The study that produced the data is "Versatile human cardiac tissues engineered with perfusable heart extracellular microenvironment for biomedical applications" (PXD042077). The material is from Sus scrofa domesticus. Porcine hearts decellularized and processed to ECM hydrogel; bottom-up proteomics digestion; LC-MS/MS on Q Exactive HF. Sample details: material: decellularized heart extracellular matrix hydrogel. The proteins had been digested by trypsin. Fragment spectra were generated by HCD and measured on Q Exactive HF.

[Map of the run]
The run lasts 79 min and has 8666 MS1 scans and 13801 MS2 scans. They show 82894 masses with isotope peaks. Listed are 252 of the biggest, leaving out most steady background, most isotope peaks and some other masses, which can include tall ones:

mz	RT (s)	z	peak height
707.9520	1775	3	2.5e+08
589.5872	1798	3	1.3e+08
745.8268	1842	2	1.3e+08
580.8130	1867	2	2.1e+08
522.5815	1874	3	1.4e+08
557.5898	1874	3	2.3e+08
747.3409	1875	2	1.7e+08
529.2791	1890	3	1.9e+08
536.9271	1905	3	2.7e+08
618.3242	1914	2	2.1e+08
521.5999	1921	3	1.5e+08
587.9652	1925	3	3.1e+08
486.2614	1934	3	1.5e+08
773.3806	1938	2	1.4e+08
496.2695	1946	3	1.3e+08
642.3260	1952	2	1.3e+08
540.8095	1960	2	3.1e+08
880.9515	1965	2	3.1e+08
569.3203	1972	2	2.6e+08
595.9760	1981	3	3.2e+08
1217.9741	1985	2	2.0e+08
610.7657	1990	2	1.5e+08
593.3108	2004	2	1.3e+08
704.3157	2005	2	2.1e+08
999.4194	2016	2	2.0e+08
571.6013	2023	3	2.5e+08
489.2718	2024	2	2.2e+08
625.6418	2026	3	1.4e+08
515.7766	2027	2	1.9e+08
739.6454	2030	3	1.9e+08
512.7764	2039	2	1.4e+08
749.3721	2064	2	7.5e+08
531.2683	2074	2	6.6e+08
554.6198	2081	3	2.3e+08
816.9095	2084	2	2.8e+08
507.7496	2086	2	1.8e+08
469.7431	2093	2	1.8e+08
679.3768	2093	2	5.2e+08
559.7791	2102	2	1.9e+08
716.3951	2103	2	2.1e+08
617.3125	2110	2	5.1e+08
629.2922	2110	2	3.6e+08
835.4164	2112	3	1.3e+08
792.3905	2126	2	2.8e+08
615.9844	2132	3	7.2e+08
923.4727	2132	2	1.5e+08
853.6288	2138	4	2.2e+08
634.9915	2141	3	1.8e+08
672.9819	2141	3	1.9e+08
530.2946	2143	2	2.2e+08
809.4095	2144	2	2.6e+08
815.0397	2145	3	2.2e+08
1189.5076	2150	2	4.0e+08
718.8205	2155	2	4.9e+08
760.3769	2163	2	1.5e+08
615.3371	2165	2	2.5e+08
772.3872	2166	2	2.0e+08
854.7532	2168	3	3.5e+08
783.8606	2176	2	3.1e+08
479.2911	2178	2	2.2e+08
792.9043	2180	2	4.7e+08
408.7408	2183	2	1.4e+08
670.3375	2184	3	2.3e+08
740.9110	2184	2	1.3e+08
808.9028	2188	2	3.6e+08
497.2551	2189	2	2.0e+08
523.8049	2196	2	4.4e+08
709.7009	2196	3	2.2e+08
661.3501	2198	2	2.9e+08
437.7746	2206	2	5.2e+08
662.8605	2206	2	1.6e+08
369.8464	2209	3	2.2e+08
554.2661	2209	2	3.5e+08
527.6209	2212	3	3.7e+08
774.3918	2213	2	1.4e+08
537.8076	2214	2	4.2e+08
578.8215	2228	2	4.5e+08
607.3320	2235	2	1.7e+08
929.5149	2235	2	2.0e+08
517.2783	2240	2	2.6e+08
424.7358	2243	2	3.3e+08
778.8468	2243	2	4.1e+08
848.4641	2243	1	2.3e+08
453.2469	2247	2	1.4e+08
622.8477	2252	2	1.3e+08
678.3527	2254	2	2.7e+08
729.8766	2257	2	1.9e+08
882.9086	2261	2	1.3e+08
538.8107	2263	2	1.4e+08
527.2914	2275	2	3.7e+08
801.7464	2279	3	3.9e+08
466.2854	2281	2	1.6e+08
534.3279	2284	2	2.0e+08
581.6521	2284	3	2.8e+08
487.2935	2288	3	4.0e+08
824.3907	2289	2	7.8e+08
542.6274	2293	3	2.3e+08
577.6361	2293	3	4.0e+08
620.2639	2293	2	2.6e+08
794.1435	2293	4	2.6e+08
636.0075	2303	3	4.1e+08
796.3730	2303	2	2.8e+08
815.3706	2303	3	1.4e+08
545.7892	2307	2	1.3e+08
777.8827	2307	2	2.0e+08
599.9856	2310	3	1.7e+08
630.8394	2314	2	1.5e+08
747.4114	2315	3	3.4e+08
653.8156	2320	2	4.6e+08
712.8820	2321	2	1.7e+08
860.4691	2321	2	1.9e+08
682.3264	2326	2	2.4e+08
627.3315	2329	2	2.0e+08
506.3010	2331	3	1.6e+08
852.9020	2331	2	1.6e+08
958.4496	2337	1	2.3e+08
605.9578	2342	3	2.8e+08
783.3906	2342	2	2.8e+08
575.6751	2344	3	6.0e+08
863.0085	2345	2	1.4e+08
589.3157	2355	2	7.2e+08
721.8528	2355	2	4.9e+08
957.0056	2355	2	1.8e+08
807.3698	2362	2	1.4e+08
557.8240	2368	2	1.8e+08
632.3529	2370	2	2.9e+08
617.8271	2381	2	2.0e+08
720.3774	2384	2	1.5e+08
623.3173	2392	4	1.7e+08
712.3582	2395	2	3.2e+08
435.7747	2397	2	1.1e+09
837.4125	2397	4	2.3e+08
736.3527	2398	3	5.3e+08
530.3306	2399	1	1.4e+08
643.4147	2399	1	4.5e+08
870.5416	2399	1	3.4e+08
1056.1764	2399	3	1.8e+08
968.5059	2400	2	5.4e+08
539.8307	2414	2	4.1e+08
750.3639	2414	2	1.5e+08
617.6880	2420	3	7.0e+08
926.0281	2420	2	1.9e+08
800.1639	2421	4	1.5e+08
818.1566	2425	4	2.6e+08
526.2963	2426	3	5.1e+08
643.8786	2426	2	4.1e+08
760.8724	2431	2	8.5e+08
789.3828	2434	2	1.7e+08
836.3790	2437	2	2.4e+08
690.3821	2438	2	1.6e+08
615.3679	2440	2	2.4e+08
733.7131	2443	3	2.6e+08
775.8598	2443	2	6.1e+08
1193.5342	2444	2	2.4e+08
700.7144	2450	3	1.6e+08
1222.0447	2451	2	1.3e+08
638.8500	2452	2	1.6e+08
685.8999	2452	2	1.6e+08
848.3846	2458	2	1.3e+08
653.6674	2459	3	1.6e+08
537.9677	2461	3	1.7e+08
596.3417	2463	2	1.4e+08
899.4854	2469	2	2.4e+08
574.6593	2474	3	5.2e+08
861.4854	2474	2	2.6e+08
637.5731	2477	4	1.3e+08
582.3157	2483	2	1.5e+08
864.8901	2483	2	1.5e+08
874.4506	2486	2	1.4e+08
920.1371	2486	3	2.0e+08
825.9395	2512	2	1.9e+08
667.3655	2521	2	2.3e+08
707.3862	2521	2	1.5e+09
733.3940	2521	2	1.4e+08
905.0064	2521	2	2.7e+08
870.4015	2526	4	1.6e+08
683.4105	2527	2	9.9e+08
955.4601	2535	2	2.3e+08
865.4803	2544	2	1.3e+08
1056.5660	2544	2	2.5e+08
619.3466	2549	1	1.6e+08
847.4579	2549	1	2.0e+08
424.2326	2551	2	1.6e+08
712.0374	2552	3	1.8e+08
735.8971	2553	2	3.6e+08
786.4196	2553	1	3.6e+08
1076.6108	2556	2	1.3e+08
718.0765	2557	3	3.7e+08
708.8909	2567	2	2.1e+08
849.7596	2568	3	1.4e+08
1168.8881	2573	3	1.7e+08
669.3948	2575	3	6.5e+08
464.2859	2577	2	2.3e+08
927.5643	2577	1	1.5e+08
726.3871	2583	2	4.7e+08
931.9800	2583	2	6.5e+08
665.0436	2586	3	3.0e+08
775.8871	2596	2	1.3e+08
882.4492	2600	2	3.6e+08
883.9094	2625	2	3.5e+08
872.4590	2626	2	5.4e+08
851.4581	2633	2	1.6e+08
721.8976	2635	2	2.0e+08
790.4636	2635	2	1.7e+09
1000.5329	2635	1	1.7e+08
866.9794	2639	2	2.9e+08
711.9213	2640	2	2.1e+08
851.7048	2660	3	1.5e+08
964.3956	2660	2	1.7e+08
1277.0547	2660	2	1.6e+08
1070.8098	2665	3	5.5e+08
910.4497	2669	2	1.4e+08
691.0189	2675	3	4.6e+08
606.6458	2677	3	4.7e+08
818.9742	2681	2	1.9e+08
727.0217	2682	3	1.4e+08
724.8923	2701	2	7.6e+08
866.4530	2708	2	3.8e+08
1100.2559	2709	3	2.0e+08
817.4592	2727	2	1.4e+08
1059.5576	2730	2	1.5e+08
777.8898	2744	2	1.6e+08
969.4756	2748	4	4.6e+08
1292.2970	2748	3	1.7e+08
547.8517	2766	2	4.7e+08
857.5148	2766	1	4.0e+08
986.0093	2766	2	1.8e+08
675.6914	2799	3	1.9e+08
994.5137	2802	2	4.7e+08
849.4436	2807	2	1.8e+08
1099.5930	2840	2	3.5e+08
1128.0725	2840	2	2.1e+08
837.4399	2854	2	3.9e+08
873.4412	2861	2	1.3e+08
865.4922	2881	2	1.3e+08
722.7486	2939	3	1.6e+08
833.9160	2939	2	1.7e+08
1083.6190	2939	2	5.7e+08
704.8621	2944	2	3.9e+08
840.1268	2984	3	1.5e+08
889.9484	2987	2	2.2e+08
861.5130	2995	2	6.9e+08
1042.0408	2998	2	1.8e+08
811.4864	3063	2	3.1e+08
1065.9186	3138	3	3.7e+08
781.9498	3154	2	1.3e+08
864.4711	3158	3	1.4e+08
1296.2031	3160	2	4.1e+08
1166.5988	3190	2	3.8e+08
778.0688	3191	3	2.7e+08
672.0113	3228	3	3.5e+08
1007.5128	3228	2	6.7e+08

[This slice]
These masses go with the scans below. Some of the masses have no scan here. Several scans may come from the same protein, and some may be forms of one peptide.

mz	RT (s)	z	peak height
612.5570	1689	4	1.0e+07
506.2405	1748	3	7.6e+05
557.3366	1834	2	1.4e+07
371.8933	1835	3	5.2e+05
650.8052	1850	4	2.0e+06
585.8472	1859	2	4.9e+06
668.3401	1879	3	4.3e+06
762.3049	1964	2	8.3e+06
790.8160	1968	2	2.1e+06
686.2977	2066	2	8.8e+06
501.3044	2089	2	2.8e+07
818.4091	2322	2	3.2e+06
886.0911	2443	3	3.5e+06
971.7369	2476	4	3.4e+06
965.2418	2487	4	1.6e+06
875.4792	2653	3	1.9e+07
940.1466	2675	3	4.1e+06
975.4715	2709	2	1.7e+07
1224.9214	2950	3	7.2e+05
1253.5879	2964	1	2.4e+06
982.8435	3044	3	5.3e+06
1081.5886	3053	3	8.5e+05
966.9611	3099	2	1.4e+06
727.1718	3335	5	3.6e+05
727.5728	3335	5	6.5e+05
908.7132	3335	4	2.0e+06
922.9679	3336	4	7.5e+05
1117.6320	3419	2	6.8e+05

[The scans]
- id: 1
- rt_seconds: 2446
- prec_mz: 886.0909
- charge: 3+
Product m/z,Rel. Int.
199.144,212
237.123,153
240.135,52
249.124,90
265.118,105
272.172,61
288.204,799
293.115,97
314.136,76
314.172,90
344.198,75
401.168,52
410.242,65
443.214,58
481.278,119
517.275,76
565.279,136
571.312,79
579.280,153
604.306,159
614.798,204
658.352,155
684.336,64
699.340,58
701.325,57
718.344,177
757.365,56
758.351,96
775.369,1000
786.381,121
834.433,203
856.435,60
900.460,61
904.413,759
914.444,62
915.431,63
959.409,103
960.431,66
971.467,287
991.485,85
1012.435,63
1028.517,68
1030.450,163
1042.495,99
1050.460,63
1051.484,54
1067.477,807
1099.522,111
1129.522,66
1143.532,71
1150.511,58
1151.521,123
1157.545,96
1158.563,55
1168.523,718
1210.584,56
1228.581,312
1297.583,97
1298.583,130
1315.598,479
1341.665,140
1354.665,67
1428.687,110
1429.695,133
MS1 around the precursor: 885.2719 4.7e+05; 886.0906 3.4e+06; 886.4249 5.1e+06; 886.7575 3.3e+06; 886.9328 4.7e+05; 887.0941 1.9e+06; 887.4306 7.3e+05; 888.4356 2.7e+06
Explained peaks: b2 = 199.144 | internal TY-CO = 237.123 | internal FT = 249.124 | internal TY = 265.118 | y2 = 288.204 | internal YE = 293.115 | internal PTD = 314.136 | b3 = 314.172 | internal SPTD = 401.168 | b4 = 443.214 | y4 = 517.275 | b5 = 571.312 | b10^2+ = 579.280 | y5 = 604.306 | b11^2+ = 614.798 | b6 = 658.352 | internal PTDWAL = 684.336 | y6-NH3 = 701.325 | y6 = 718.344 | y7-H2O = 757.365 | y7-NH3 = 758.351 | y7 = 775.369 | b14-H2O^2+ = 786.381 | b8 = 856.435 | y8 = 904.413 | b9 = 971.467 | y9-NH3 = 1050.460 | y9 = 1067.477 | y10-H2O = 1150.511 | b10 = 1157.545 | y10 = 1168.523 | b11-H2O = 1210.584 | b11 = 1228.581 | y11-H2O = 1297.583 | y11-NH3 = 1298.583 | y11 = 1315.598 | b12 = 1341.665 | y12 = 1428.687 | y12 iso1 = 1429.695
Ranking:
- VVDEKSPTDWALFTYEGNSNDIR 99%

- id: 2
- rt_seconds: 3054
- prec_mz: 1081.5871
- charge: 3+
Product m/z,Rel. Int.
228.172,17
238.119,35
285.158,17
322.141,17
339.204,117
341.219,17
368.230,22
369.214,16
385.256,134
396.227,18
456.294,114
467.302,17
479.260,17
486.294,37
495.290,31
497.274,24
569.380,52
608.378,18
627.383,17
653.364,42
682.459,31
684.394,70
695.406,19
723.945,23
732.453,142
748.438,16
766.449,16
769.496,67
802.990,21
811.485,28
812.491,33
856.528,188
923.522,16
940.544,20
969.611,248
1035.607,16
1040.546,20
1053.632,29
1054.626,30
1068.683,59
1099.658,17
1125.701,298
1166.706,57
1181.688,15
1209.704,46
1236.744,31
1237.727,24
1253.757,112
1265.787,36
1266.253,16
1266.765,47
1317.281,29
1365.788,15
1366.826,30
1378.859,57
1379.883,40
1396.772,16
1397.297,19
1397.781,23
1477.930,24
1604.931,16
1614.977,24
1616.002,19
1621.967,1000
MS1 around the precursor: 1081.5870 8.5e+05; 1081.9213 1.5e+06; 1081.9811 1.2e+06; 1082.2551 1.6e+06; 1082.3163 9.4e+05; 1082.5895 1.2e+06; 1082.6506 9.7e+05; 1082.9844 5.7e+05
Explained peaks: b3 = 322.141 | y4 = 486.294 | y6 = 684.394 | y7 = 812.491 | y8-NH3 = 923.522 | y8 = 940.544 | y9-H2O = 1035.607 | y9 = 1053.632 | y9 iso1 = 1054.626 | y19^2+ = 1099.658 | y10 = 1166.706 | y21^2+ = 1209.704 | y11 = 1265.787 | y22^2+ = 1266.253 | y22^2+ iso1 = 1266.765 | y12 = 1378.859 | y24^2+ = 1396.772 | y13 = 1477.930 | y14 = 1614.977
Ranking:
- YGTEC[Carbamidomethyl]TLGYLDLLEHVLVILQKPTPELK 90%

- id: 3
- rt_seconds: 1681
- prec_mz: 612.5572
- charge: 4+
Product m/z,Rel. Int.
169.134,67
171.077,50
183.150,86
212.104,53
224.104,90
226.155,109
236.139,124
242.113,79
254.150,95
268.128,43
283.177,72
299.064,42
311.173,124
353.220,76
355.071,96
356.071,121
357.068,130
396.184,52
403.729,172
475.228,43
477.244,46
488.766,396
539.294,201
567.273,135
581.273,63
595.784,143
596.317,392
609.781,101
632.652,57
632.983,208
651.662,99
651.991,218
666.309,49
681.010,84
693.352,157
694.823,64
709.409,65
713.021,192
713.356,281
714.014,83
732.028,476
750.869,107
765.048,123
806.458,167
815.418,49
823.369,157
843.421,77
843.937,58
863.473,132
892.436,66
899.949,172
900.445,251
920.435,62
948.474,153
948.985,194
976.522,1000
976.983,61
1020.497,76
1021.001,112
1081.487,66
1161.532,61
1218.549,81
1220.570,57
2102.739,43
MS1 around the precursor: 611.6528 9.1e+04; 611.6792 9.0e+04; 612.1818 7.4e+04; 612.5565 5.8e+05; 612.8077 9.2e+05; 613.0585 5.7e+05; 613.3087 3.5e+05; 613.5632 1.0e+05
Explained peaks: -
Ranking: no reliable match

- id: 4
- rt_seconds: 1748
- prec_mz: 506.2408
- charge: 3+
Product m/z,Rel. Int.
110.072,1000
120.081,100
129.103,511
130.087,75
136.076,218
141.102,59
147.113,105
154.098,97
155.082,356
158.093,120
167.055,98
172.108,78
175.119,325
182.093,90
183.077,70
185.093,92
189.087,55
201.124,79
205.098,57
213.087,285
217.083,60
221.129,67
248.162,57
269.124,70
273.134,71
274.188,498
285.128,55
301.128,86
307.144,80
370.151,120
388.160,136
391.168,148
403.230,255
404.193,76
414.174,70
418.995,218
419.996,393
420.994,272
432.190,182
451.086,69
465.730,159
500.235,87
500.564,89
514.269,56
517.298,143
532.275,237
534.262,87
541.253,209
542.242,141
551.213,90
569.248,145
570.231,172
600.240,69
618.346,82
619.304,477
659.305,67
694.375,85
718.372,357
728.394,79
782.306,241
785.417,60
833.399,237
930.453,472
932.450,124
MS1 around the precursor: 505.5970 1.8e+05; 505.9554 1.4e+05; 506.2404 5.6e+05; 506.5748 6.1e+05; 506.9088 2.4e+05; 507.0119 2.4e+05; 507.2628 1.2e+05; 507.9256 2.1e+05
Explained peaks: imm. H = 110.072 | imm. Y = 136.076 | y1-NH3 = 158.093 | a2 = 172.108 | y1 = 175.119 | b2-H2O = 182.093 | b2-NH3 = 183.077 | internal PD-CO = 185.093 | internal SE-CO = 189.087 | internal PD = 213.087 | internal SE = 217.083 | b3-H2O = 269.124 | internal YH-CO = 273.134 | y2 = 274.188 | b5-H2O^2+ = 285.128 | internal YH = 301.128 | internal SYH-H2O = 370.151 | internal SYH = 388.160 | b7-H2O^2+ = 391.168 | y3 = 403.230 | b4-H2O = 432.190 | y8^2+ = 465.730 | p-H2O^3+ = 500.235 | p-NH3^3+ = 500.564 | y4-H2O = 514.269 | y4 = 532.275 | y9^2+ = 534.262 | b5-H2O = 569.248 | b5-NH3 = 570.231 | y5 = 619.304 | y11^2+ = 659.305 | y6 = 718.372 | b7-NH3 = 782.306 | y7 = 833.399 | y8 = 930.453
Ranking:
- QASYHPDVSEEVR 99%

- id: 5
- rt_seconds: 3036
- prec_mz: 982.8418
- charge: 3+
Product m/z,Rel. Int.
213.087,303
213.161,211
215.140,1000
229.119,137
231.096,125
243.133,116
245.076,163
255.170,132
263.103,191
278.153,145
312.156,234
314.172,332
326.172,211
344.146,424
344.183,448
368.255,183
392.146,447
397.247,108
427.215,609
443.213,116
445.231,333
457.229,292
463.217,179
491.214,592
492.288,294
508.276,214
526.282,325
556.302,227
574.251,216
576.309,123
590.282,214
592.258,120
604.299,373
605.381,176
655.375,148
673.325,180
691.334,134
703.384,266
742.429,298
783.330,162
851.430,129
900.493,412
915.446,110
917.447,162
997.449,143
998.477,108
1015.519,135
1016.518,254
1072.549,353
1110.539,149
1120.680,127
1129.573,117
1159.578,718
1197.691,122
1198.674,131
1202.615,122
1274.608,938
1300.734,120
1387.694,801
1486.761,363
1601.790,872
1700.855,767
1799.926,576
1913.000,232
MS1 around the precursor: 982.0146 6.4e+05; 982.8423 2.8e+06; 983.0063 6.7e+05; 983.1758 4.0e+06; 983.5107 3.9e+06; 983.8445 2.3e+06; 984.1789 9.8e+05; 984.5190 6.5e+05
Explained peaks: internal ET-H2O = 213.087 | internal VI = 213.161 | b2 = 215.140 | internal EV = 229.119 | internal ET = 231.096 | internal LE = 243.133 | internal DE = 245.076 | internal FD = 263.103 | y2 = 278.153 | internal VVD = 314.172 | b3-H2O = 326.172 | internal DEV = 344.146 | b3 = 344.183 | internal FDE = 392.146 | b4-H2O = 427.215 | internal DVLD = 443.213 | b4 = 445.231 | internal DEVI = 457.229 | internal TVFD = 463.217 | internal VFDE = 491.214 | y4 = 492.288 | y6 = 742.429 | y8 = 900.493 | y9 = 1015.519 | y10 = 1072.549 | b10-H2O = 1129.573 | y11 = 1159.578 | y12 = 1274.608 | y13 = 1387.694 | y14 = 1486.761 | y15 = 1601.790 | y16 = 1700.855 | y17 = 1799.926 | y18 = 1913.000
Ranking:
- TLETVFDEVIVVDVLDSGDSAHLTLMK 99%

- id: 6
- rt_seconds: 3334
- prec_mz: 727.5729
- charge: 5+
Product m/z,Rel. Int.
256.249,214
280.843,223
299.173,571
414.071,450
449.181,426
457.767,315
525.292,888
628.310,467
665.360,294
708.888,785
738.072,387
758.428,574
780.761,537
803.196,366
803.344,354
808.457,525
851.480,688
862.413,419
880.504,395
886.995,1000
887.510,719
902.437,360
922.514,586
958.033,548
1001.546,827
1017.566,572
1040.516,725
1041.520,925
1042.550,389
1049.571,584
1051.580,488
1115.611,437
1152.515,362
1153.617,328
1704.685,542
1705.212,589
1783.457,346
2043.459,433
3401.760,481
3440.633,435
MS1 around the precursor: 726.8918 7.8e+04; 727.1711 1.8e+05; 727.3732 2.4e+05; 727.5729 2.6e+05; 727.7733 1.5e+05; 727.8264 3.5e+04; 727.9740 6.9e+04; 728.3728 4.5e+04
Explained peaks: y12^2+ = 708.888 | y13^2+ = 758.428 | y15^2+ = 851.480 | y7 = 880.504 | y16^2+ = 886.995 | y17^2+ = 922.514 | y18^2+ = 958.033 | y19^2+ = 1001.546 | y8 = 1017.566 | b33-NH3 = 3440.633
Ranking:
- AC[Carbamidomethyl]QAATDDSELLQQVSAAASVVSQALHDLLQHVR at M+2 85%

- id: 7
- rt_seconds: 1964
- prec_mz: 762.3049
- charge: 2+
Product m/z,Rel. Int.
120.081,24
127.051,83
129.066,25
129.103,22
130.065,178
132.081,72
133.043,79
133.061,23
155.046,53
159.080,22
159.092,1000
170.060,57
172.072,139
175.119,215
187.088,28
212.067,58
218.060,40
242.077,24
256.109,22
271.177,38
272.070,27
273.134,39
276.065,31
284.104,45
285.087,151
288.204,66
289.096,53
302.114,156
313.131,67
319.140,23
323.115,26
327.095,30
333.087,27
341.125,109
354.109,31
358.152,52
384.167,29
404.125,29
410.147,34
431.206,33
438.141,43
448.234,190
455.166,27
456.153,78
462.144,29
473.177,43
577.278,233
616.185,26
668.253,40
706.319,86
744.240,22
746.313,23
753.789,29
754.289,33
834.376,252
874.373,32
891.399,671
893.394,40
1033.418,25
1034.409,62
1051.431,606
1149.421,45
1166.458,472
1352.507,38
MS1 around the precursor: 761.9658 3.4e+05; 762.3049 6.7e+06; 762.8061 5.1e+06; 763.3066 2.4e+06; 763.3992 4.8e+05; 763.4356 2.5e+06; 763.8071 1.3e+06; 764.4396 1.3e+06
Explained peaks: internal GA = 129.066 | imm. C(cam) = 133.043 | b2-NH3 = 155.046 | imm. W = 159.092 | b2 = 172.072 | y1 = 175.119 | internal C[Carbamidomethyl]G = 218.060 | y2-NH3 = 271.177 | internal DC[Carbamidomethyl] = 276.065 | y2 = 288.204 | internal C[Carbamidomethyl]GA = 289.096 | internal WD = 302.114 | internal DC[Carbamidomethyl]G = 333.087 | b3-NH3 = 341.125 | b3 = 358.152 | internal DC[Carbamidomethyl]GA = 404.125 | y3-NH3 = 431.206 | y3 = 448.234 | b4-H2O = 455.166 | b4-NH3 = 456.153 | internal WDC[Carbamidomethyl] = 462.144 | b4 = 473.177 | y4 = 577.278 | b5-NH3 = 616.185 | y11-NH3^2+ = 668.253 | y5 = 706.319 | b7-NH3 = 744.240 | y6-NH3 = 746.313 | p-NH3^2+ = 753.789 | p-NH3^2+ iso1 = 754.289 | y7 = 834.376 | y8-NH3 = 874.373 | y8 = 891.399 | y9-H2O = 1033.418 | y9-NH3 = 1034.409 | y9 = 1051.431 | y10 = 1166.458
Ranking:
- GNWDC[Carbamidomethyl]GAGEEC[Carbamidomethyl]IR 99%

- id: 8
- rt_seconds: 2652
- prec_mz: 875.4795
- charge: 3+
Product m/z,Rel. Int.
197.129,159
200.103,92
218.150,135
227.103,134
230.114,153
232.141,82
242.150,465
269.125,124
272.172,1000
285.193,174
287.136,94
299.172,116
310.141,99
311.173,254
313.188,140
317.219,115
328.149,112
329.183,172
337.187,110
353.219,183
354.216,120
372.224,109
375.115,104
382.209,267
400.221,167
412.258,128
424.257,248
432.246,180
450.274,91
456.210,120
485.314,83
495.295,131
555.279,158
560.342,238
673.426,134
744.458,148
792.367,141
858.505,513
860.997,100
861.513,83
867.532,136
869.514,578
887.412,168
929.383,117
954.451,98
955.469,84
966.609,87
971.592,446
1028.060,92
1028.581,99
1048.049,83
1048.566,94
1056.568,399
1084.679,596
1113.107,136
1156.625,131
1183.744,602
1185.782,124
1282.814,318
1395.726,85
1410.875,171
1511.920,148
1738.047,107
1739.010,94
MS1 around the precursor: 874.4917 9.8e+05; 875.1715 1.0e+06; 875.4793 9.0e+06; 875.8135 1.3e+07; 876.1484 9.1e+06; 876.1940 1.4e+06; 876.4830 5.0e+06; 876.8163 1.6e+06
Explained peaks: internal GAA = 200.103 | y2 = 218.150 | internal PE = 227.103 | internal TQ = 230.114 | b3 = 242.150 | a4 = 285.193 | internal GAAS = 287.136 | internal INA = 299.172 | internal PET-H2O = 310.141 | internal TQV-H2O = 311.173 | b4 = 313.188 | y3 = 317.219 | internal PET = 328.149 | internal TQV = 329.183 | a5 = 372.224 | internal GSDD = 375.115 | b5-H2O = 382.209 | b5 = 400.221 | internal LINA = 412.258 | y4 = 432.246 | internal PETQ = 456.210 | b6-H2O = 495.295 | internal PETQV = 555.279 | y5 = 560.342 | y6 = 673.426 | y7 = 744.458 | y8 = 858.505 | y16-NH3^2+ = 860.997 | y16^2+ = 869.514 | b10 = 887.412 | y9 = 971.592 | y19^2+ = 1028.060 | y20-NH3^2+ = 1048.049 | y20^2+ = 1056.568 | y10 = 1084.679 | y21^2+ = 1113.107 | y22^2+ = 1156.625 | y11 = 1183.744 | y12 = 1282.814 | y13 = 1410.875 | y14 = 1511.920
Ranking:
- LGAASLGSDDPETQVVLINAIKDVAK 99%

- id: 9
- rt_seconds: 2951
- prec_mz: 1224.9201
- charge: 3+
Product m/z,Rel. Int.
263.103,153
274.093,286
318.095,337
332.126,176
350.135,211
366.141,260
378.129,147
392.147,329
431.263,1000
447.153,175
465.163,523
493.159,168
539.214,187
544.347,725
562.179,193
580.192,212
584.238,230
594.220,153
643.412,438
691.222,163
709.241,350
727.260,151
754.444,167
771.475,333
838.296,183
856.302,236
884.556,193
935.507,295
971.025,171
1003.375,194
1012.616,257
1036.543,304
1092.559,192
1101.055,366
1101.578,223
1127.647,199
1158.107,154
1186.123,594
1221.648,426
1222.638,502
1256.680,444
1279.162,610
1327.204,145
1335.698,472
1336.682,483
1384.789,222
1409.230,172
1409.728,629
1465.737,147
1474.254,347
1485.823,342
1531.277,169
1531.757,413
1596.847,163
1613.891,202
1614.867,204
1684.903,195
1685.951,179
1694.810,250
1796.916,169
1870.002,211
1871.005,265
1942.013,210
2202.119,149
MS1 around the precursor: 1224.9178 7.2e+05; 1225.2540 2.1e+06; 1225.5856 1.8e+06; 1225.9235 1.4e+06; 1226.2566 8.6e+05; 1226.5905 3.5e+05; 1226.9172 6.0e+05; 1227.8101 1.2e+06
Explained peaks: internal DF = 263.103 | internal SDD = 318.095 | b3-H2O = 332.126 | b3 = 350.135 | internal DDF = 378.129 | internal FDE = 392.147 | y4 = 431.263 | b4-H2O = 447.153 | b4 = 465.163 | internal DDFD = 493.159 | internal FDEF = 539.214 | y5 = 544.347 | b5-H2O = 594.220 | y6 = 643.412 | b6-H2O = 709.241 | b6 = 727.260 | y7-NH3 = 754.444 | y7 = 771.475 | b7-H2O = 838.296 | b7 = 856.302 | y8 = 884.556 | y17^2+ = 935.507 | y18^2+ = 971.025 | b8 = 1003.375 | y9 = 1012.616 | y19^2+ = 1036.543 | y20-NH3^2+ = 1092.559 | y20^2+ = 1101.055 | y10 = 1127.647 | y22^2+ = 1186.123 | y23^2+ = 1221.648 | y11 = 1256.680 | y24^2+ = 1279.162 | y25^2+ = 1335.698 | y12 = 1384.789 | y26^2+ = 1409.230 | y13 = 1485.823 | y28^2+ = 1531.277 | y14-NH3 = 1596.847 | y14 = 1613.891 | y17 = 1870.002 | y17 iso1 = 1871.005
Ranking:
- FSDDFDEFLDAGIEMAGQAQTKEDQIQVIGNLK 98%

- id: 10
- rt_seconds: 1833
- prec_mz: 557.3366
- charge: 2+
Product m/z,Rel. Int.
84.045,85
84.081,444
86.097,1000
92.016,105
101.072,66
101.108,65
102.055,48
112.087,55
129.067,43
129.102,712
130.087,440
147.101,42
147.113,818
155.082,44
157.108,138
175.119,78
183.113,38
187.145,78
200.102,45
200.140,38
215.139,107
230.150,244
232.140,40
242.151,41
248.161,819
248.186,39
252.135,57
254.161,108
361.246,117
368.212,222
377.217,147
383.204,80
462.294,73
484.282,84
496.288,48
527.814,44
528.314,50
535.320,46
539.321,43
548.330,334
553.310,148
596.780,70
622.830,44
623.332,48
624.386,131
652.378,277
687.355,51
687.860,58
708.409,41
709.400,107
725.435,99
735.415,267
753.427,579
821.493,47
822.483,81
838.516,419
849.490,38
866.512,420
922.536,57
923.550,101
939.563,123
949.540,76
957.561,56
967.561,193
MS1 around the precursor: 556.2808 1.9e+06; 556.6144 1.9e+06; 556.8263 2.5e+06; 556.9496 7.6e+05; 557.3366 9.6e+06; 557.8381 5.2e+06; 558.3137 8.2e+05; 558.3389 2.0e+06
Explained peaks: imm. E-H2O = 84.045 | imm. K-NH3 = 84.081 | imm. L/I = 86.097 | imm. K = 101.108 | imm. E = 102.055 | imm. R-NH3 = 112.087 | y1-H2O = 129.102 | y1-NH3 = 130.087 | y1 = 147.113 | internal TL-CO = 187.145 | internal TL = 215.139 | y2-H2O = 230.150 | y2 = 248.161 | b2 = 254.161 | y3 = 361.246 | b7-H2O^2+ = 368.212 | b7^2+ = 377.217 | b3 = 383.204 | y4 = 462.294 | b9^2+ = 484.282 | b4 = 496.288 | p-H2O^2+ = 548.330 | b5 = 553.310 | a6 = 624.386 | b6 = 652.378 | a7 = 725.435 | b7-H2O = 735.415 | b7 = 753.427 | a8 = 838.516 | b8-NH3 = 849.490 | b8 = 866.512 | a9 = 939.563 | b9-H2O = 949.540 | y9 = 957.561 | b9 = 967.561
Ranking:
- RPELGVTLTK 99%

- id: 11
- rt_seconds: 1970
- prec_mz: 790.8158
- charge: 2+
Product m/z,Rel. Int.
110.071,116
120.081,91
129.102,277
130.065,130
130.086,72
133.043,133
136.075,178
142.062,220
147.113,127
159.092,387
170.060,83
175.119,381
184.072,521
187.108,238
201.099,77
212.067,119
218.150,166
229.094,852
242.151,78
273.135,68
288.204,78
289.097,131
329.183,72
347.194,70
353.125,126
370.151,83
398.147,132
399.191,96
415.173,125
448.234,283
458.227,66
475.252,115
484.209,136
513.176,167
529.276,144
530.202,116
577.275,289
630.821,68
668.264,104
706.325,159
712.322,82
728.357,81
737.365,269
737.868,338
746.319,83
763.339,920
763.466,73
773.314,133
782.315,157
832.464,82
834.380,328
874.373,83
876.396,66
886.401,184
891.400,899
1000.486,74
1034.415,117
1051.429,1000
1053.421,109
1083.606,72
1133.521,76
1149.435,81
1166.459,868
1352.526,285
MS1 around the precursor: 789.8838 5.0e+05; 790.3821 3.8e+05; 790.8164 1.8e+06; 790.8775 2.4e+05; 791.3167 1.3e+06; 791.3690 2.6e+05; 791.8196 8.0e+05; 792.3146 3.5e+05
Relative to scan 7, the neutral mass is about 57.02 Da heavier. Recurring here: that scan's y2, y3, y4, y5, y7, y8, y9 and y10. Moved by the same mass: scan 7's b2 to 229.094, b3 to 415.173, b4 to 530.202.
Explained peaks: imm. C(cam) = 133.043 | imm. W = 159.092 | y1 = 175.119 | a2 = 201.099 | b2-NH3 = 212.067 | b2 = 229.094 | y2 = 288.204 | internal C[Carbamidomethyl]GA = 289.097 | b3-NH3 = 398.147 | b3 = 415.173 | y3 = 448.234 | b4-NH3 = 513.176 | b4 = 530.202 | y4 = 577.275 | y11-NH3^2+ = 668.264 | y5 = 706.325 | y6-NH3 = 746.319 | y6 = 763.339 | y7 = 834.380 | y8-NH3 = 874.373 | y8 = 891.400 | y9-NH3 = 1034.415 | y9 = 1051.429 | y10-NH3 = 1149.435 | y10 = 1166.459 | y11 = 1352.526
Ranking:
- [Carbamidomethyl]-GNWDC[Carbamidomethyl]GAGEEC[Carbamidomethyl]IR 65%

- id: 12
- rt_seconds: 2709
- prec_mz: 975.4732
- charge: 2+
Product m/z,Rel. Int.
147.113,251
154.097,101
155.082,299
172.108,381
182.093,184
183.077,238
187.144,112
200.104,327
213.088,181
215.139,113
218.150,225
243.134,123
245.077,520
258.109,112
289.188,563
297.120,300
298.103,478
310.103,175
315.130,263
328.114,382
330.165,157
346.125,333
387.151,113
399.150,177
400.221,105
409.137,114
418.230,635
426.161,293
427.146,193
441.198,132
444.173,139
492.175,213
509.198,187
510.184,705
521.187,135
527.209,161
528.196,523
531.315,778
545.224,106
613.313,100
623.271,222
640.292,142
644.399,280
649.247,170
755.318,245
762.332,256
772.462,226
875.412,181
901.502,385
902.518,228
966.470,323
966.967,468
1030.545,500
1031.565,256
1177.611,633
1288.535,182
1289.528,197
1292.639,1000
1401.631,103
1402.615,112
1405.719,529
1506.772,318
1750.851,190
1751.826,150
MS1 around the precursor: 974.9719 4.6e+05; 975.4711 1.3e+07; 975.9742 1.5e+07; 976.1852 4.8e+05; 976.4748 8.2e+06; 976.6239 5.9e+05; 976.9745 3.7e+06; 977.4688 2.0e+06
Explained peaks: y1 = 147.113 | a2 = 172.108 | b2-H2O = 182.093 | b2-NH3 = 183.077 | internal TL-CO = 187.144 | b2 = 200.104 | internal TL = 215.139 | y2 = 218.150 | internal LE = 243.134 | internal DE = 245.077 | internal EQ = 258.109 | y3 = 289.188 | b3-H2O = 297.120 | b3-NH3 = 298.103 | b3 = 315.130 | internal DET-H2O = 328.114 | internal TLD = 330.165 | internal DET = 346.125 | internal EEQ = 387.151 | y4-H2O = 400.221 | y4 = 418.230 | b4-H2O = 426.161 | b4-NH3 = 427.146 | b4 = 444.173 | internal DFEE = 521.187 | b5-H2O = 527.209 | b5-NH3 = 528.196 | y5 = 531.315 | b5 = 545.224 | b6-H2O = 640.292 | y6 = 644.399 | b7-H2O = 755.318 | y7 = 772.462 | y8 = 901.502 | p-H2O^2+ = 966.470 | p-NH3^2+ = 966.967 | y9 = 1030.545 | y10 = 1177.611 | b11-H2O = 1288.535 | b11-NH3 = 1289.528 | y11 = 1292.639 | b12-H2O = 1401.631 | b12-NH3 = 1402.615 | y12 = 1405.719 | y13 = 1506.772 | y15 = 1750.851
Ranking:
- QADETLDFEEQILEAAK 99%

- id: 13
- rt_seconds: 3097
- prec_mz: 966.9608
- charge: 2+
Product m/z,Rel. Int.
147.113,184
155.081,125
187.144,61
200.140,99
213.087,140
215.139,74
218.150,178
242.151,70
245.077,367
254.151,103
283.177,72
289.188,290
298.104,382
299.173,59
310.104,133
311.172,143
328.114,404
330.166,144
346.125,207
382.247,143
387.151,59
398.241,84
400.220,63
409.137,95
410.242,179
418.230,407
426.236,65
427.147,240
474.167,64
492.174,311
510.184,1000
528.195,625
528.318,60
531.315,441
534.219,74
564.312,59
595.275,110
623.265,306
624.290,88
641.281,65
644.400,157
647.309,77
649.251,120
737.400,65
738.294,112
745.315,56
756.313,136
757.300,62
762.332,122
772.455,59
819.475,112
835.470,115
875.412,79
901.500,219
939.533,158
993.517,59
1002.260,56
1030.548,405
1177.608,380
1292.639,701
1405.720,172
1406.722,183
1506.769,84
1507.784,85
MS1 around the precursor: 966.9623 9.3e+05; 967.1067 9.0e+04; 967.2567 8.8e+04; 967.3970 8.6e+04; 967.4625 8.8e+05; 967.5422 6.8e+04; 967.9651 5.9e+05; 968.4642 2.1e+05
Relative to scan 12, the neutral mass is about 17.02 Da lighter. Shared peaks include that scan's y6, y7, y8, y9, y10, y11, y12 and y13. Shifted by that mass: that scan's b3 to 298.104, b4 to 427.147, b5 to 528.195.
Explained peaks: y1 = 147.113 | a2 = 155.081 | internal TL-CO = 187.144 | y2-H2O = 200.140 | internal TL = 215.139 | y2 = 218.150 | internal QI = 242.151 | internal DE = 245.077 | y3 = 289.188 | b3 = 298.104 | internal DET-H2O = 328.114 | internal TLD = 330.166 | internal DET = 346.125 | internal EEQ = 387.151 | y4-H2O = 400.220 | b4-H2O = 409.137 | y4 = 418.230 | b4 = 427.147 | b5-H2O = 510.184 | b5 = 528.195 | y5 = 531.315 | internal FEEQ = 534.219 | b6-H2O = 623.265 | b6 = 641.281 | y6 = 644.400 | b7-H2O = 738.294 | b7 = 756.313 | y7 = 772.455 | y8 = 901.500 | y9 = 1030.548 | y10 = 1177.608 | y11 = 1292.639 | y12 = 1405.720 | y12 iso1 = 1406.722 | y13 = 1506.769 | y13 iso1 = 1507.784
Ranking:
- [Gln->pyro-Glu]-QADETLDFEEQILEAAK 99%

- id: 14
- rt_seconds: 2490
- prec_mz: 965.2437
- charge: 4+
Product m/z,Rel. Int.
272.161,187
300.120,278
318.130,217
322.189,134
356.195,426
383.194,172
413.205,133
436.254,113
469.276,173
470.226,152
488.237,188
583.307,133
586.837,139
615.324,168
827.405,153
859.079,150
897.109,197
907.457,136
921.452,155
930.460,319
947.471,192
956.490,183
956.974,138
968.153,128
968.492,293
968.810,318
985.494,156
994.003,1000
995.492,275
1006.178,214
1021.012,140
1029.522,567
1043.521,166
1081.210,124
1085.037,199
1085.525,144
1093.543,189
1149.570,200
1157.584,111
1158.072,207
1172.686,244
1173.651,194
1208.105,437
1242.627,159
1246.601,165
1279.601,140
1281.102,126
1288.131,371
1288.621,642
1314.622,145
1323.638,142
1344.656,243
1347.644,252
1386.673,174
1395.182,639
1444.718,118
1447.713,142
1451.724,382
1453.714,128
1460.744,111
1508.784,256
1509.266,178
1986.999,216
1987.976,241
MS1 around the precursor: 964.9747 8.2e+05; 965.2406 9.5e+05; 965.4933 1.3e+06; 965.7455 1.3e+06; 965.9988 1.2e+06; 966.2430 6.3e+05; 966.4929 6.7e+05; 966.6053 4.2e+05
Explained peaks: b3 = 272.161 | internal TES-H2O = 300.120 | internal TES = 318.130 | internal INQ = 356.195 | b4-H2O = 383.194 | internal INQL = 469.276 | b5-H2O = 470.226 | b5 = 488.237 | b6-H2O = 583.307 | y10^2+ = 586.837 | y22^3+ = 859.079 | y24^3+ = 930.460 | y25^3+ = 968.153 | y25^3+ iso1 = 968.492 | y17-NH3^2+ = 985.494 | y17^2+ = 994.003 | y18-NH3^2+ = 1021.012 | y18^2+ = 1029.522 | y19-NH3^2+ = 1085.037 | y19^2+ = 1093.543 | y20^2+ = 1157.584 | y21^2+ = 1208.105 | y22-NH3^2+ = 1279.601 | y22^2+ = 1288.131 | y23^2+ = 1344.656 | y24-NH3^2+ = 1386.673 | y24^2+ = 1395.182 | y12 = 1447.713 | y25^2+ = 1451.724 | y17 = 1986.999
Ranking:
- AVTESINQLITLC[Carbamidomethyl]TQQAPGQKEC[Carbamidomethyl]DNALRELETVK 90%

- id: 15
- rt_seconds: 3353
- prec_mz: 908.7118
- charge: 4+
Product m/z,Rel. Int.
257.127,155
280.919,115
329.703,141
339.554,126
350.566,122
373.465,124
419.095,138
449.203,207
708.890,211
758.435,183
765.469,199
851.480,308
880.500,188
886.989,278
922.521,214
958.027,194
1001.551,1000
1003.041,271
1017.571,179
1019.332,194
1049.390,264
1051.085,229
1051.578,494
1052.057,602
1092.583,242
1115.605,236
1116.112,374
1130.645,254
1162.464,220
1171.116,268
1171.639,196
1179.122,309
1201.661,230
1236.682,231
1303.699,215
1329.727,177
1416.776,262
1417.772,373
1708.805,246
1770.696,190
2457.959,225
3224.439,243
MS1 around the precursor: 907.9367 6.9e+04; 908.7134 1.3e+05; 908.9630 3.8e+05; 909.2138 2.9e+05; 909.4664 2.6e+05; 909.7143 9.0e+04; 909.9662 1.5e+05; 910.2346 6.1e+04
Explained peaks: internal QQ = 257.127 | y12^2+ = 708.890 | y13^2+ = 758.435 | y6 = 765.469 | y15^2+ = 851.480 | y7 = 880.500 | y16^2+ = 886.989 | y17^2+ = 922.521 | y18^2+ = 958.027 | y19^2+ = 1001.551 | y8 = 1017.571 | b10 = 1049.390 | y20^2+ = 1051.085 | y20^2+ iso1 = 1051.578 | y9 = 1130.645 | b11 = 1162.464 | y22^2+ = 1179.122 | y10 = 1201.661 | y11 = 1329.727 | y12 = 1416.776 | y12 iso1 = 1417.772
Ranking:
- AC[Carbamidomethyl]QAATDDSELLQQVSAAASVVSQALHDLLQHVR 99%

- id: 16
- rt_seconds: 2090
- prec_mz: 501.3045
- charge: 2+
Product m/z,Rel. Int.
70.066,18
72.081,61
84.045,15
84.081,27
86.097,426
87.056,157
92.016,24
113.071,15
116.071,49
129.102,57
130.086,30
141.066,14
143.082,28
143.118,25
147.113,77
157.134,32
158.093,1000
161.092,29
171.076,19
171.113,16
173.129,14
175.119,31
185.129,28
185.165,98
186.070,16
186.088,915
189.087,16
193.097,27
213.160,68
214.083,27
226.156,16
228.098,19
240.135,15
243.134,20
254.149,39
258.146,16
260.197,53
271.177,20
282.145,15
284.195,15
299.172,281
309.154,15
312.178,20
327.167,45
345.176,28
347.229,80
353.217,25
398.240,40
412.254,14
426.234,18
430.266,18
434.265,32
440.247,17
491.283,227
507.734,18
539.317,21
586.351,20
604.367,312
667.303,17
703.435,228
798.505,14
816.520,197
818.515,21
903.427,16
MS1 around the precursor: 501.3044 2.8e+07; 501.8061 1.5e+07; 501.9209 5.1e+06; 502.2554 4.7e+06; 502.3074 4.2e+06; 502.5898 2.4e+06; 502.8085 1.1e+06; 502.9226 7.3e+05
Explained peaks: imm. V = 72.081 | imm. K-NH3 = 84.081 | imm. L/I = 86.097 | a1 = 87.056 | y1-H2O = 129.102 | y1-NH3 = 130.086 | internal LG-CO = 143.118 | y1 = 147.113 | internal AL-CO = 157.134 | a2 = 158.093 | internal LG = 171.113 | internal AL = 185.129 | internal LV-CO = 185.165 | b2 = 186.088 | internal LV = 213.160 | internal LGS-H2O = 240.135 | internal LGS = 258.146 | y2 = 260.197 | a3 = 271.177 | internal ALV = 284.195 | b3 = 299.172 | internal LGSS = 345.176 | y3 = 347.229 | b4 = 398.240 | y4 = 434.265 | y5 = 491.283 | y6-H2O = 586.351 | y6 = 604.367 | y7 = 703.435 | y8-H2O = 798.505 | y8 = 816.520
Ranking:
- [Carbamidomethyl]-GALVLGSSLK 70%

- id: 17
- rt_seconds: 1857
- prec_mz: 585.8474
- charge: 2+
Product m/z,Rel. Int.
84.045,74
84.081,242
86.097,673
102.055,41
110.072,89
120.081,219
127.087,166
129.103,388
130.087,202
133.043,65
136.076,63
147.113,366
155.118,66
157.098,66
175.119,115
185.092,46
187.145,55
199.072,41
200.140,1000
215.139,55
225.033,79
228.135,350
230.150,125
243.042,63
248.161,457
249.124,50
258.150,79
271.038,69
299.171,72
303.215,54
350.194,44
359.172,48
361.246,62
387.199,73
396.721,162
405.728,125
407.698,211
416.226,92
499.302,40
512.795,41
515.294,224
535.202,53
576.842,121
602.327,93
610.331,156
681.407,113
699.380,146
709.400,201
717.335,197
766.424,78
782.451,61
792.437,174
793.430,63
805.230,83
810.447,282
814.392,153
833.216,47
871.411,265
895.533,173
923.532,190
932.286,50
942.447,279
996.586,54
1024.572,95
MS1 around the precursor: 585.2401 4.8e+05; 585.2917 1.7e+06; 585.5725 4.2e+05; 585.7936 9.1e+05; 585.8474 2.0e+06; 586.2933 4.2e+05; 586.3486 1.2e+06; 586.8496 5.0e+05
Explained peaks: imm. E-H2O = 84.045 | imm. K-NH3 = 84.081 | imm. L/I = 86.097 | imm. E = 102.055 | y1-H2O = 129.103 | y1-NH3 = 130.087 | y1 = 147.113 | y2-H2O = 230.150 | y2 = 248.161 | y3 = 361.246 | b7-H2O^2+ = 396.721 | b7^2+ = 405.728 | b9^2+ = 512.795 | p-H2O^2+ = 576.842 | b5 = 610.331 | a6 = 681.407 | b6 = 709.400 | a7 = 782.451 | b7-H2O = 792.437 | b7 = 810.447 | a8 = 895.533 | b8 = 923.532 | a9 = 996.586 | b9 = 1024.572
Ranking:
- [Carbamidomethyl]-RPELGVTLTK 30%
- RPE[Carbamidomethyl]LGVTLTK 10%
Too few site-determining ions to place the modification firmly.

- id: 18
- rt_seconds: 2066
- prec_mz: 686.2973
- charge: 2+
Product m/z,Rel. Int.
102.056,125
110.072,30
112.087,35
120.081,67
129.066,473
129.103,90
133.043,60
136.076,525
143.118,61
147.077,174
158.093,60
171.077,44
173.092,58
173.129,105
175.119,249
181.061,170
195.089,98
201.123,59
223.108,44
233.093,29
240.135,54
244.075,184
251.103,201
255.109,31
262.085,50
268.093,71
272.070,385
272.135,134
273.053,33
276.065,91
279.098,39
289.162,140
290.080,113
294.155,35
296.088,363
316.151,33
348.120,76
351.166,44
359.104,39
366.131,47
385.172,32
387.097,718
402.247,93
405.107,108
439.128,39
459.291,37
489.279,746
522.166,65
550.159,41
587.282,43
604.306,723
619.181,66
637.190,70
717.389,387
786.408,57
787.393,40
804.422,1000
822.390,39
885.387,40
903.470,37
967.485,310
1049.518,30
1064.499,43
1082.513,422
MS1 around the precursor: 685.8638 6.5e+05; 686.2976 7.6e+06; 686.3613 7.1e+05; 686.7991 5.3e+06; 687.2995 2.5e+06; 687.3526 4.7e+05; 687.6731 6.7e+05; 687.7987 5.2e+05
Explained peaks: a1 = 102.056 | imm. R-NH3 = 112.087 | imm. C(cam) = 133.043 | imm. Y = 136.076 | y1-NH3 = 158.093 | internal SI-CO = 173.129 | y1 = 175.119 | internal SI = 201.123 | internal YS-CO = 223.108 | internal YS-H2O = 233.093 | internal YS = 251.103 | a2 = 262.085 | b2-H2O = 272.070 | y2-NH3 = 272.135 | internal C[Carbamidomethyl]D = 276.065 | internal DY = 279.098 | y2 = 289.162 | b2 = 290.080 | internal SID = 316.151 | internal DYS-H2O = 348.120 | internal DYS = 366.131 | b3-H2O = 387.097 | y3 = 402.247 | b3 = 405.107 | internal C[Carbamidomethyl]DY = 439.128 | y4 = 489.279 | b4-H2O = 550.159 | y5-NH3 = 587.282 | y5 = 604.306 | b5-H2O = 637.190 | y6 = 717.389 | y7-H2O = 786.408 | y7-NH3 = 787.393 | y7 = 804.422 | y8 = 967.485 | y9-H2O = 1064.499 | y9 = 1082.513
Ranking:
- EC[Carbamidomethyl]DYSIDSINR 99%

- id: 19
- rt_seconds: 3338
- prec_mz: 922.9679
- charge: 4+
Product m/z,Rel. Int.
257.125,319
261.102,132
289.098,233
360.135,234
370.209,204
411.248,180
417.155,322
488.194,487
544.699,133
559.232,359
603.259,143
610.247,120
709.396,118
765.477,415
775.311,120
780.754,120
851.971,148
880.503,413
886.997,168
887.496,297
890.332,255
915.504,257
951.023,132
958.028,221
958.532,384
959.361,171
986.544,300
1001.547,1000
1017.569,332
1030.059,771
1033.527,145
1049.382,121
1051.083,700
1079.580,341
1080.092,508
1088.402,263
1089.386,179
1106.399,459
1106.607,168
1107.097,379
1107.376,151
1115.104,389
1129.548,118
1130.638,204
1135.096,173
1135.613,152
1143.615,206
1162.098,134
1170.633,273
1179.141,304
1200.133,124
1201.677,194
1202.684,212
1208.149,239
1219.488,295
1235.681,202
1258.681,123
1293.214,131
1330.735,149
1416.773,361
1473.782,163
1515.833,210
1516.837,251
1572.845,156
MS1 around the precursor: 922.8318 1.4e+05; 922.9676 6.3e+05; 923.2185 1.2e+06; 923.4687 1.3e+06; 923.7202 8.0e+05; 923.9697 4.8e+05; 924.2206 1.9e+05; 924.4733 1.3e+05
Relative to scan 15, the neutral mass is about 57.02 Da heavier. Recurring here: scan 15's y9, y10, y12, y16^2+, y18^2+, y19^2+, y20^2+ and y22^2+. Moved by the same mass: scan 15's b10 to 1106.399, b11 to 1219.488.
Explained peaks: internal QQ = 257.125 | a2 = 261.102 | b2 = 289.098 | internal C[Carbamidomethyl]QA = 360.135 | internal LQQ = 370.209 | y3 = 411.248 | b3 = 417.155 | b4 = 488.194 | b5 = 559.232 | y6 = 765.477 | b7 = 775.311 | y7 = 880.503 | y16^2+ = 886.997 | y16^2+ iso1 = 887.496 | b8 = 890.332 | y18^2+ = 958.028 | y18^2+ iso1 = 958.532 | b9-H2O = 959.361 | y19^2+ = 1001.547 | y8 = 1017.569 | y20^2+ = 1051.083 | b10-H2O = 1088.402 | b10-NH3 = 1089.386 | b10 = 1106.399 | y21-NH3^2+ = 1106.607 | y21^2+ = 1115.104 | y9 = 1130.638 | y22-NH3^2+ = 1170.633 | y22^2+ = 1179.141 | y10 = 1201.677 | y10 iso1 = 1202.684 | b11 = 1219.488 | y23^2+ = 1235.681 | y12 = 1416.773 | y13 = 1515.833 | y13 iso1 = 1516.837
Ranking:
- [Carbamidomethyl]-AC[Carbamidomethyl]QAATDDSELLQQVSAAASVVSQALHDLLQHVR 80%

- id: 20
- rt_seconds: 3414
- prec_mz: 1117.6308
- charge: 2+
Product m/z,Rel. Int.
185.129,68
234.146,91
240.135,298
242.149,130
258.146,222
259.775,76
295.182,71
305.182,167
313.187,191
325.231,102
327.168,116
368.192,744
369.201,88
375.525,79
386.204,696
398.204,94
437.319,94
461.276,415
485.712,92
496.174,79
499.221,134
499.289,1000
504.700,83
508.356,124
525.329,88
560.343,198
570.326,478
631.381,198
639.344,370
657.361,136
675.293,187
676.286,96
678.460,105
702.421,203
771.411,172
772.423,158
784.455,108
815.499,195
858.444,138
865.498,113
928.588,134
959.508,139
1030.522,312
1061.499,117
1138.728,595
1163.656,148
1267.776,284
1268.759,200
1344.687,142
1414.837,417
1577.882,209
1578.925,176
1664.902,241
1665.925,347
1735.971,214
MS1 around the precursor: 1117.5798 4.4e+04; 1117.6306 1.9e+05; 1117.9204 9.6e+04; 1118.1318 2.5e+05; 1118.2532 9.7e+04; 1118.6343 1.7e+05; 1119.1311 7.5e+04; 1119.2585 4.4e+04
Explained peaks: internal LA = 185.129 | y2 = 234.146 | b2-H2O = 240.135 | internal QL = 242.149 | b2 = 258.146 | y3 = 305.182 | internal QLA = 313.187 | b3-H2O = 368.192 | b3 = 386.204 | y5 = 461.276 | b4 = 499.289 | y6 = 560.343 | b5 = 570.326 | y7 = 631.381 | b6-H2O = 639.344 | b6 = 657.361 | y8 = 702.421 | y9 = 815.499 | y10 = 928.588 | y12 = 1138.728 | y13 = 1267.776 | y14 = 1414.837 | y15 = 1577.882 | y17 = 1735.971
Ranking:
- [Carbamidomethyl]-VTQLASYFEPLILAAVGVASK 75%

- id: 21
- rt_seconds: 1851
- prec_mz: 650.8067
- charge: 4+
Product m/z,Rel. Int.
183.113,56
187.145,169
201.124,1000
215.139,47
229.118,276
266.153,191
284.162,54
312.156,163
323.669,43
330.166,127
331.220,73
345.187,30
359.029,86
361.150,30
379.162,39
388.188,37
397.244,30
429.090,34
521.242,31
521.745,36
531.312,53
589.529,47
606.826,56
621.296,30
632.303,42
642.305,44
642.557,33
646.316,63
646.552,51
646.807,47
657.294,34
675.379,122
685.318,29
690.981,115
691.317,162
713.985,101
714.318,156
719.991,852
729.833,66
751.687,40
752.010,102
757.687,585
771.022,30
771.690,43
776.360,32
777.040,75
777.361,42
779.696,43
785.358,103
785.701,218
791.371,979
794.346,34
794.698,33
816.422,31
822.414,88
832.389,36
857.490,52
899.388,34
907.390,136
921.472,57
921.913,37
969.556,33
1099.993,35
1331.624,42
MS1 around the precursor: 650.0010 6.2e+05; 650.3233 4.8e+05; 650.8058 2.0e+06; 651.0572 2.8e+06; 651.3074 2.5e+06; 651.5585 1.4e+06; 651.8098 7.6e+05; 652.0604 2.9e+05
Explained peaks: internal LT-CO = 187.145 | a2 = 201.124 | internal LT = 215.139 | b2 = 229.118 | y4^2+ = 266.153 | b3-H2O = 312.156 | y5^2+ = 323.669 | b3 = 330.166 | y2 = 331.220 | internal STR = 345.187 | y6^2+ = 388.188 | y8^2+ = 521.242 | y8^2+ iso1 = 521.745 | y10^2+ = 621.296 | p-NH3^4+ = 646.552 | p-NH3^4+ iso1 = 646.807 | y16^3+ = 657.294 | y17^3+ = 690.981 | y17^3+ iso1 = 691.317 | b19^3+ = 714.318 | y18^3+ = 719.991 | y12^2+ = 729.833 | y19^3+ = 757.687 | y20^3+ = 791.371 | y13^2+ = 794.346 | y15^2+ = 907.390
Ranking:
- DLTLSTRPEEGC[Carbamidomethyl]SLHEEDAERR 99%

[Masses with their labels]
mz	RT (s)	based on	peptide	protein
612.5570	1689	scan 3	unknown	-
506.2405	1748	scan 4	QASYHPDVSEEVR	TLN2
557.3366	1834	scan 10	RPELGVTLTK	glycogenin glucosyltransferase (A0A480PWJ1)
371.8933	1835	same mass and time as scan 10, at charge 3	RPELGVTLTK	glycogenin glucosyltransferase (A0A480PWJ1)
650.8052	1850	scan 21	DLTLSTRPEEGC[Carbamidomethyl]SLHEEDAERR	Telethonin (A0A8D1WEV3)
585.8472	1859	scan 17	[Carbamidomethyl]-RPELGVTLTK (only a guess)	glycogenin glucosyltransferase (A0A480PWJ1), if the peptide is right
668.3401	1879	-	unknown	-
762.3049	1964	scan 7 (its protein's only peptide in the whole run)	GNWDC[Carbamidomethyl]GAGEEC[Carbamidomethyl]IR	Keratin-associated protein 10-4-like isoform X6 (A0A480VNW9) (or a close relative) (rests on one peptide)
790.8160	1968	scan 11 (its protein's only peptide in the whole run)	[Carbamidomethyl]-GNWDC[Carbamidomethyl]GAGEEC[Carbamidomethyl]IR (uncertain)	Keratin-associated protein 10-4-like isoform X6 (A0A480VNW9) (or a close relative), if the peptide is right (rests on one peptide)
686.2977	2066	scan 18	EC[Carbamidomethyl]DYSIDSINR	TLN2
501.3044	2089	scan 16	[Carbamidomethyl]-GALVLGSSLK (uncertain)	glycogenin glucosyltransferase (A0A480PWJ1), if the peptide is right
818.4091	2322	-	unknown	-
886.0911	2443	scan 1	VVDEKSPTDWALFTYEGNSNDIR	Drebrin-like protein (A0A8D0QNV0)
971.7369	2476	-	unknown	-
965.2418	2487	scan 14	AVTESINQLITLC[Carbamidomethyl]TQQAPGQKEC[Carbamidomethyl]DNALRELETVK	TLN2
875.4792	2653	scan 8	LGAASLGSDDPETQVVLINAIKDVAK	TLN2
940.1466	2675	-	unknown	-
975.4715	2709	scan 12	QADETLDFEEQILEAAK	TLN2
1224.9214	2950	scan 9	FSDDFDEFLDAGIEMAGQAQTKEDQIQVIGNLK	TLN2
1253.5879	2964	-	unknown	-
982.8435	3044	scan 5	TLETVFDEVIVVDVLDSGDSAHLTLMK	glycogenin glucosyltransferase (A0A480PWJ1)
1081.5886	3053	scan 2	YGTEC[Carbamidomethyl]TLGYLDLLEHVLVILQKPTPELK	TLN2
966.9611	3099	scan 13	[Gln->pyro-Glu]-QADETLDFEEQILEAAK	TLN2
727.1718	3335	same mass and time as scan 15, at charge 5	AC[Carbamidomethyl]QAATDDSELLQQVSAAASVVSQALHDLLQHVR	TLN2
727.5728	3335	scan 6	AC[Carbamidomethyl]QAATDDSELLQQVSAAASVVSQALHDLLQHVR at M+2	TLN2
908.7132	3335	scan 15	AC[Carbamidomethyl]QAATDDSELLQQVSAAASVVSQALHDLLQHVR	TLN2
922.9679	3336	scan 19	[Carbamidomethyl]-AC[Carbamidomethyl]QAATDDSELLQQVSAAASVVSQALHDLLQHVR (uncertain)	TLN2, if the peptide is right
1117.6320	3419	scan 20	[Carbamidomethyl]-VTQLASYFEPLILAAVGVASK (uncertain)	TLN2, if the peptide is right

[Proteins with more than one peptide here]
- Scans 2, 4, 6, 8, 9, 12, 13, 14, 15 and 18: 8 peptides of Talin 2 (TLN2, A0A8D1AWZ4). These scans cover residues 756-789, 1276-1308, 1343-1376, 1662-1672, 2065-2090, 2222-2234, 2240-2267 and 2335-2351 of its 2542 residues. Scans 19 and 20 may belong here too.
- Scans 5 and 10: 2 peptides of glycogenin glucosyltransferase (A0A480PWJ1). These scans cover residues 50-86 of its 350 residues. Scans 16 and 17 may belong here too.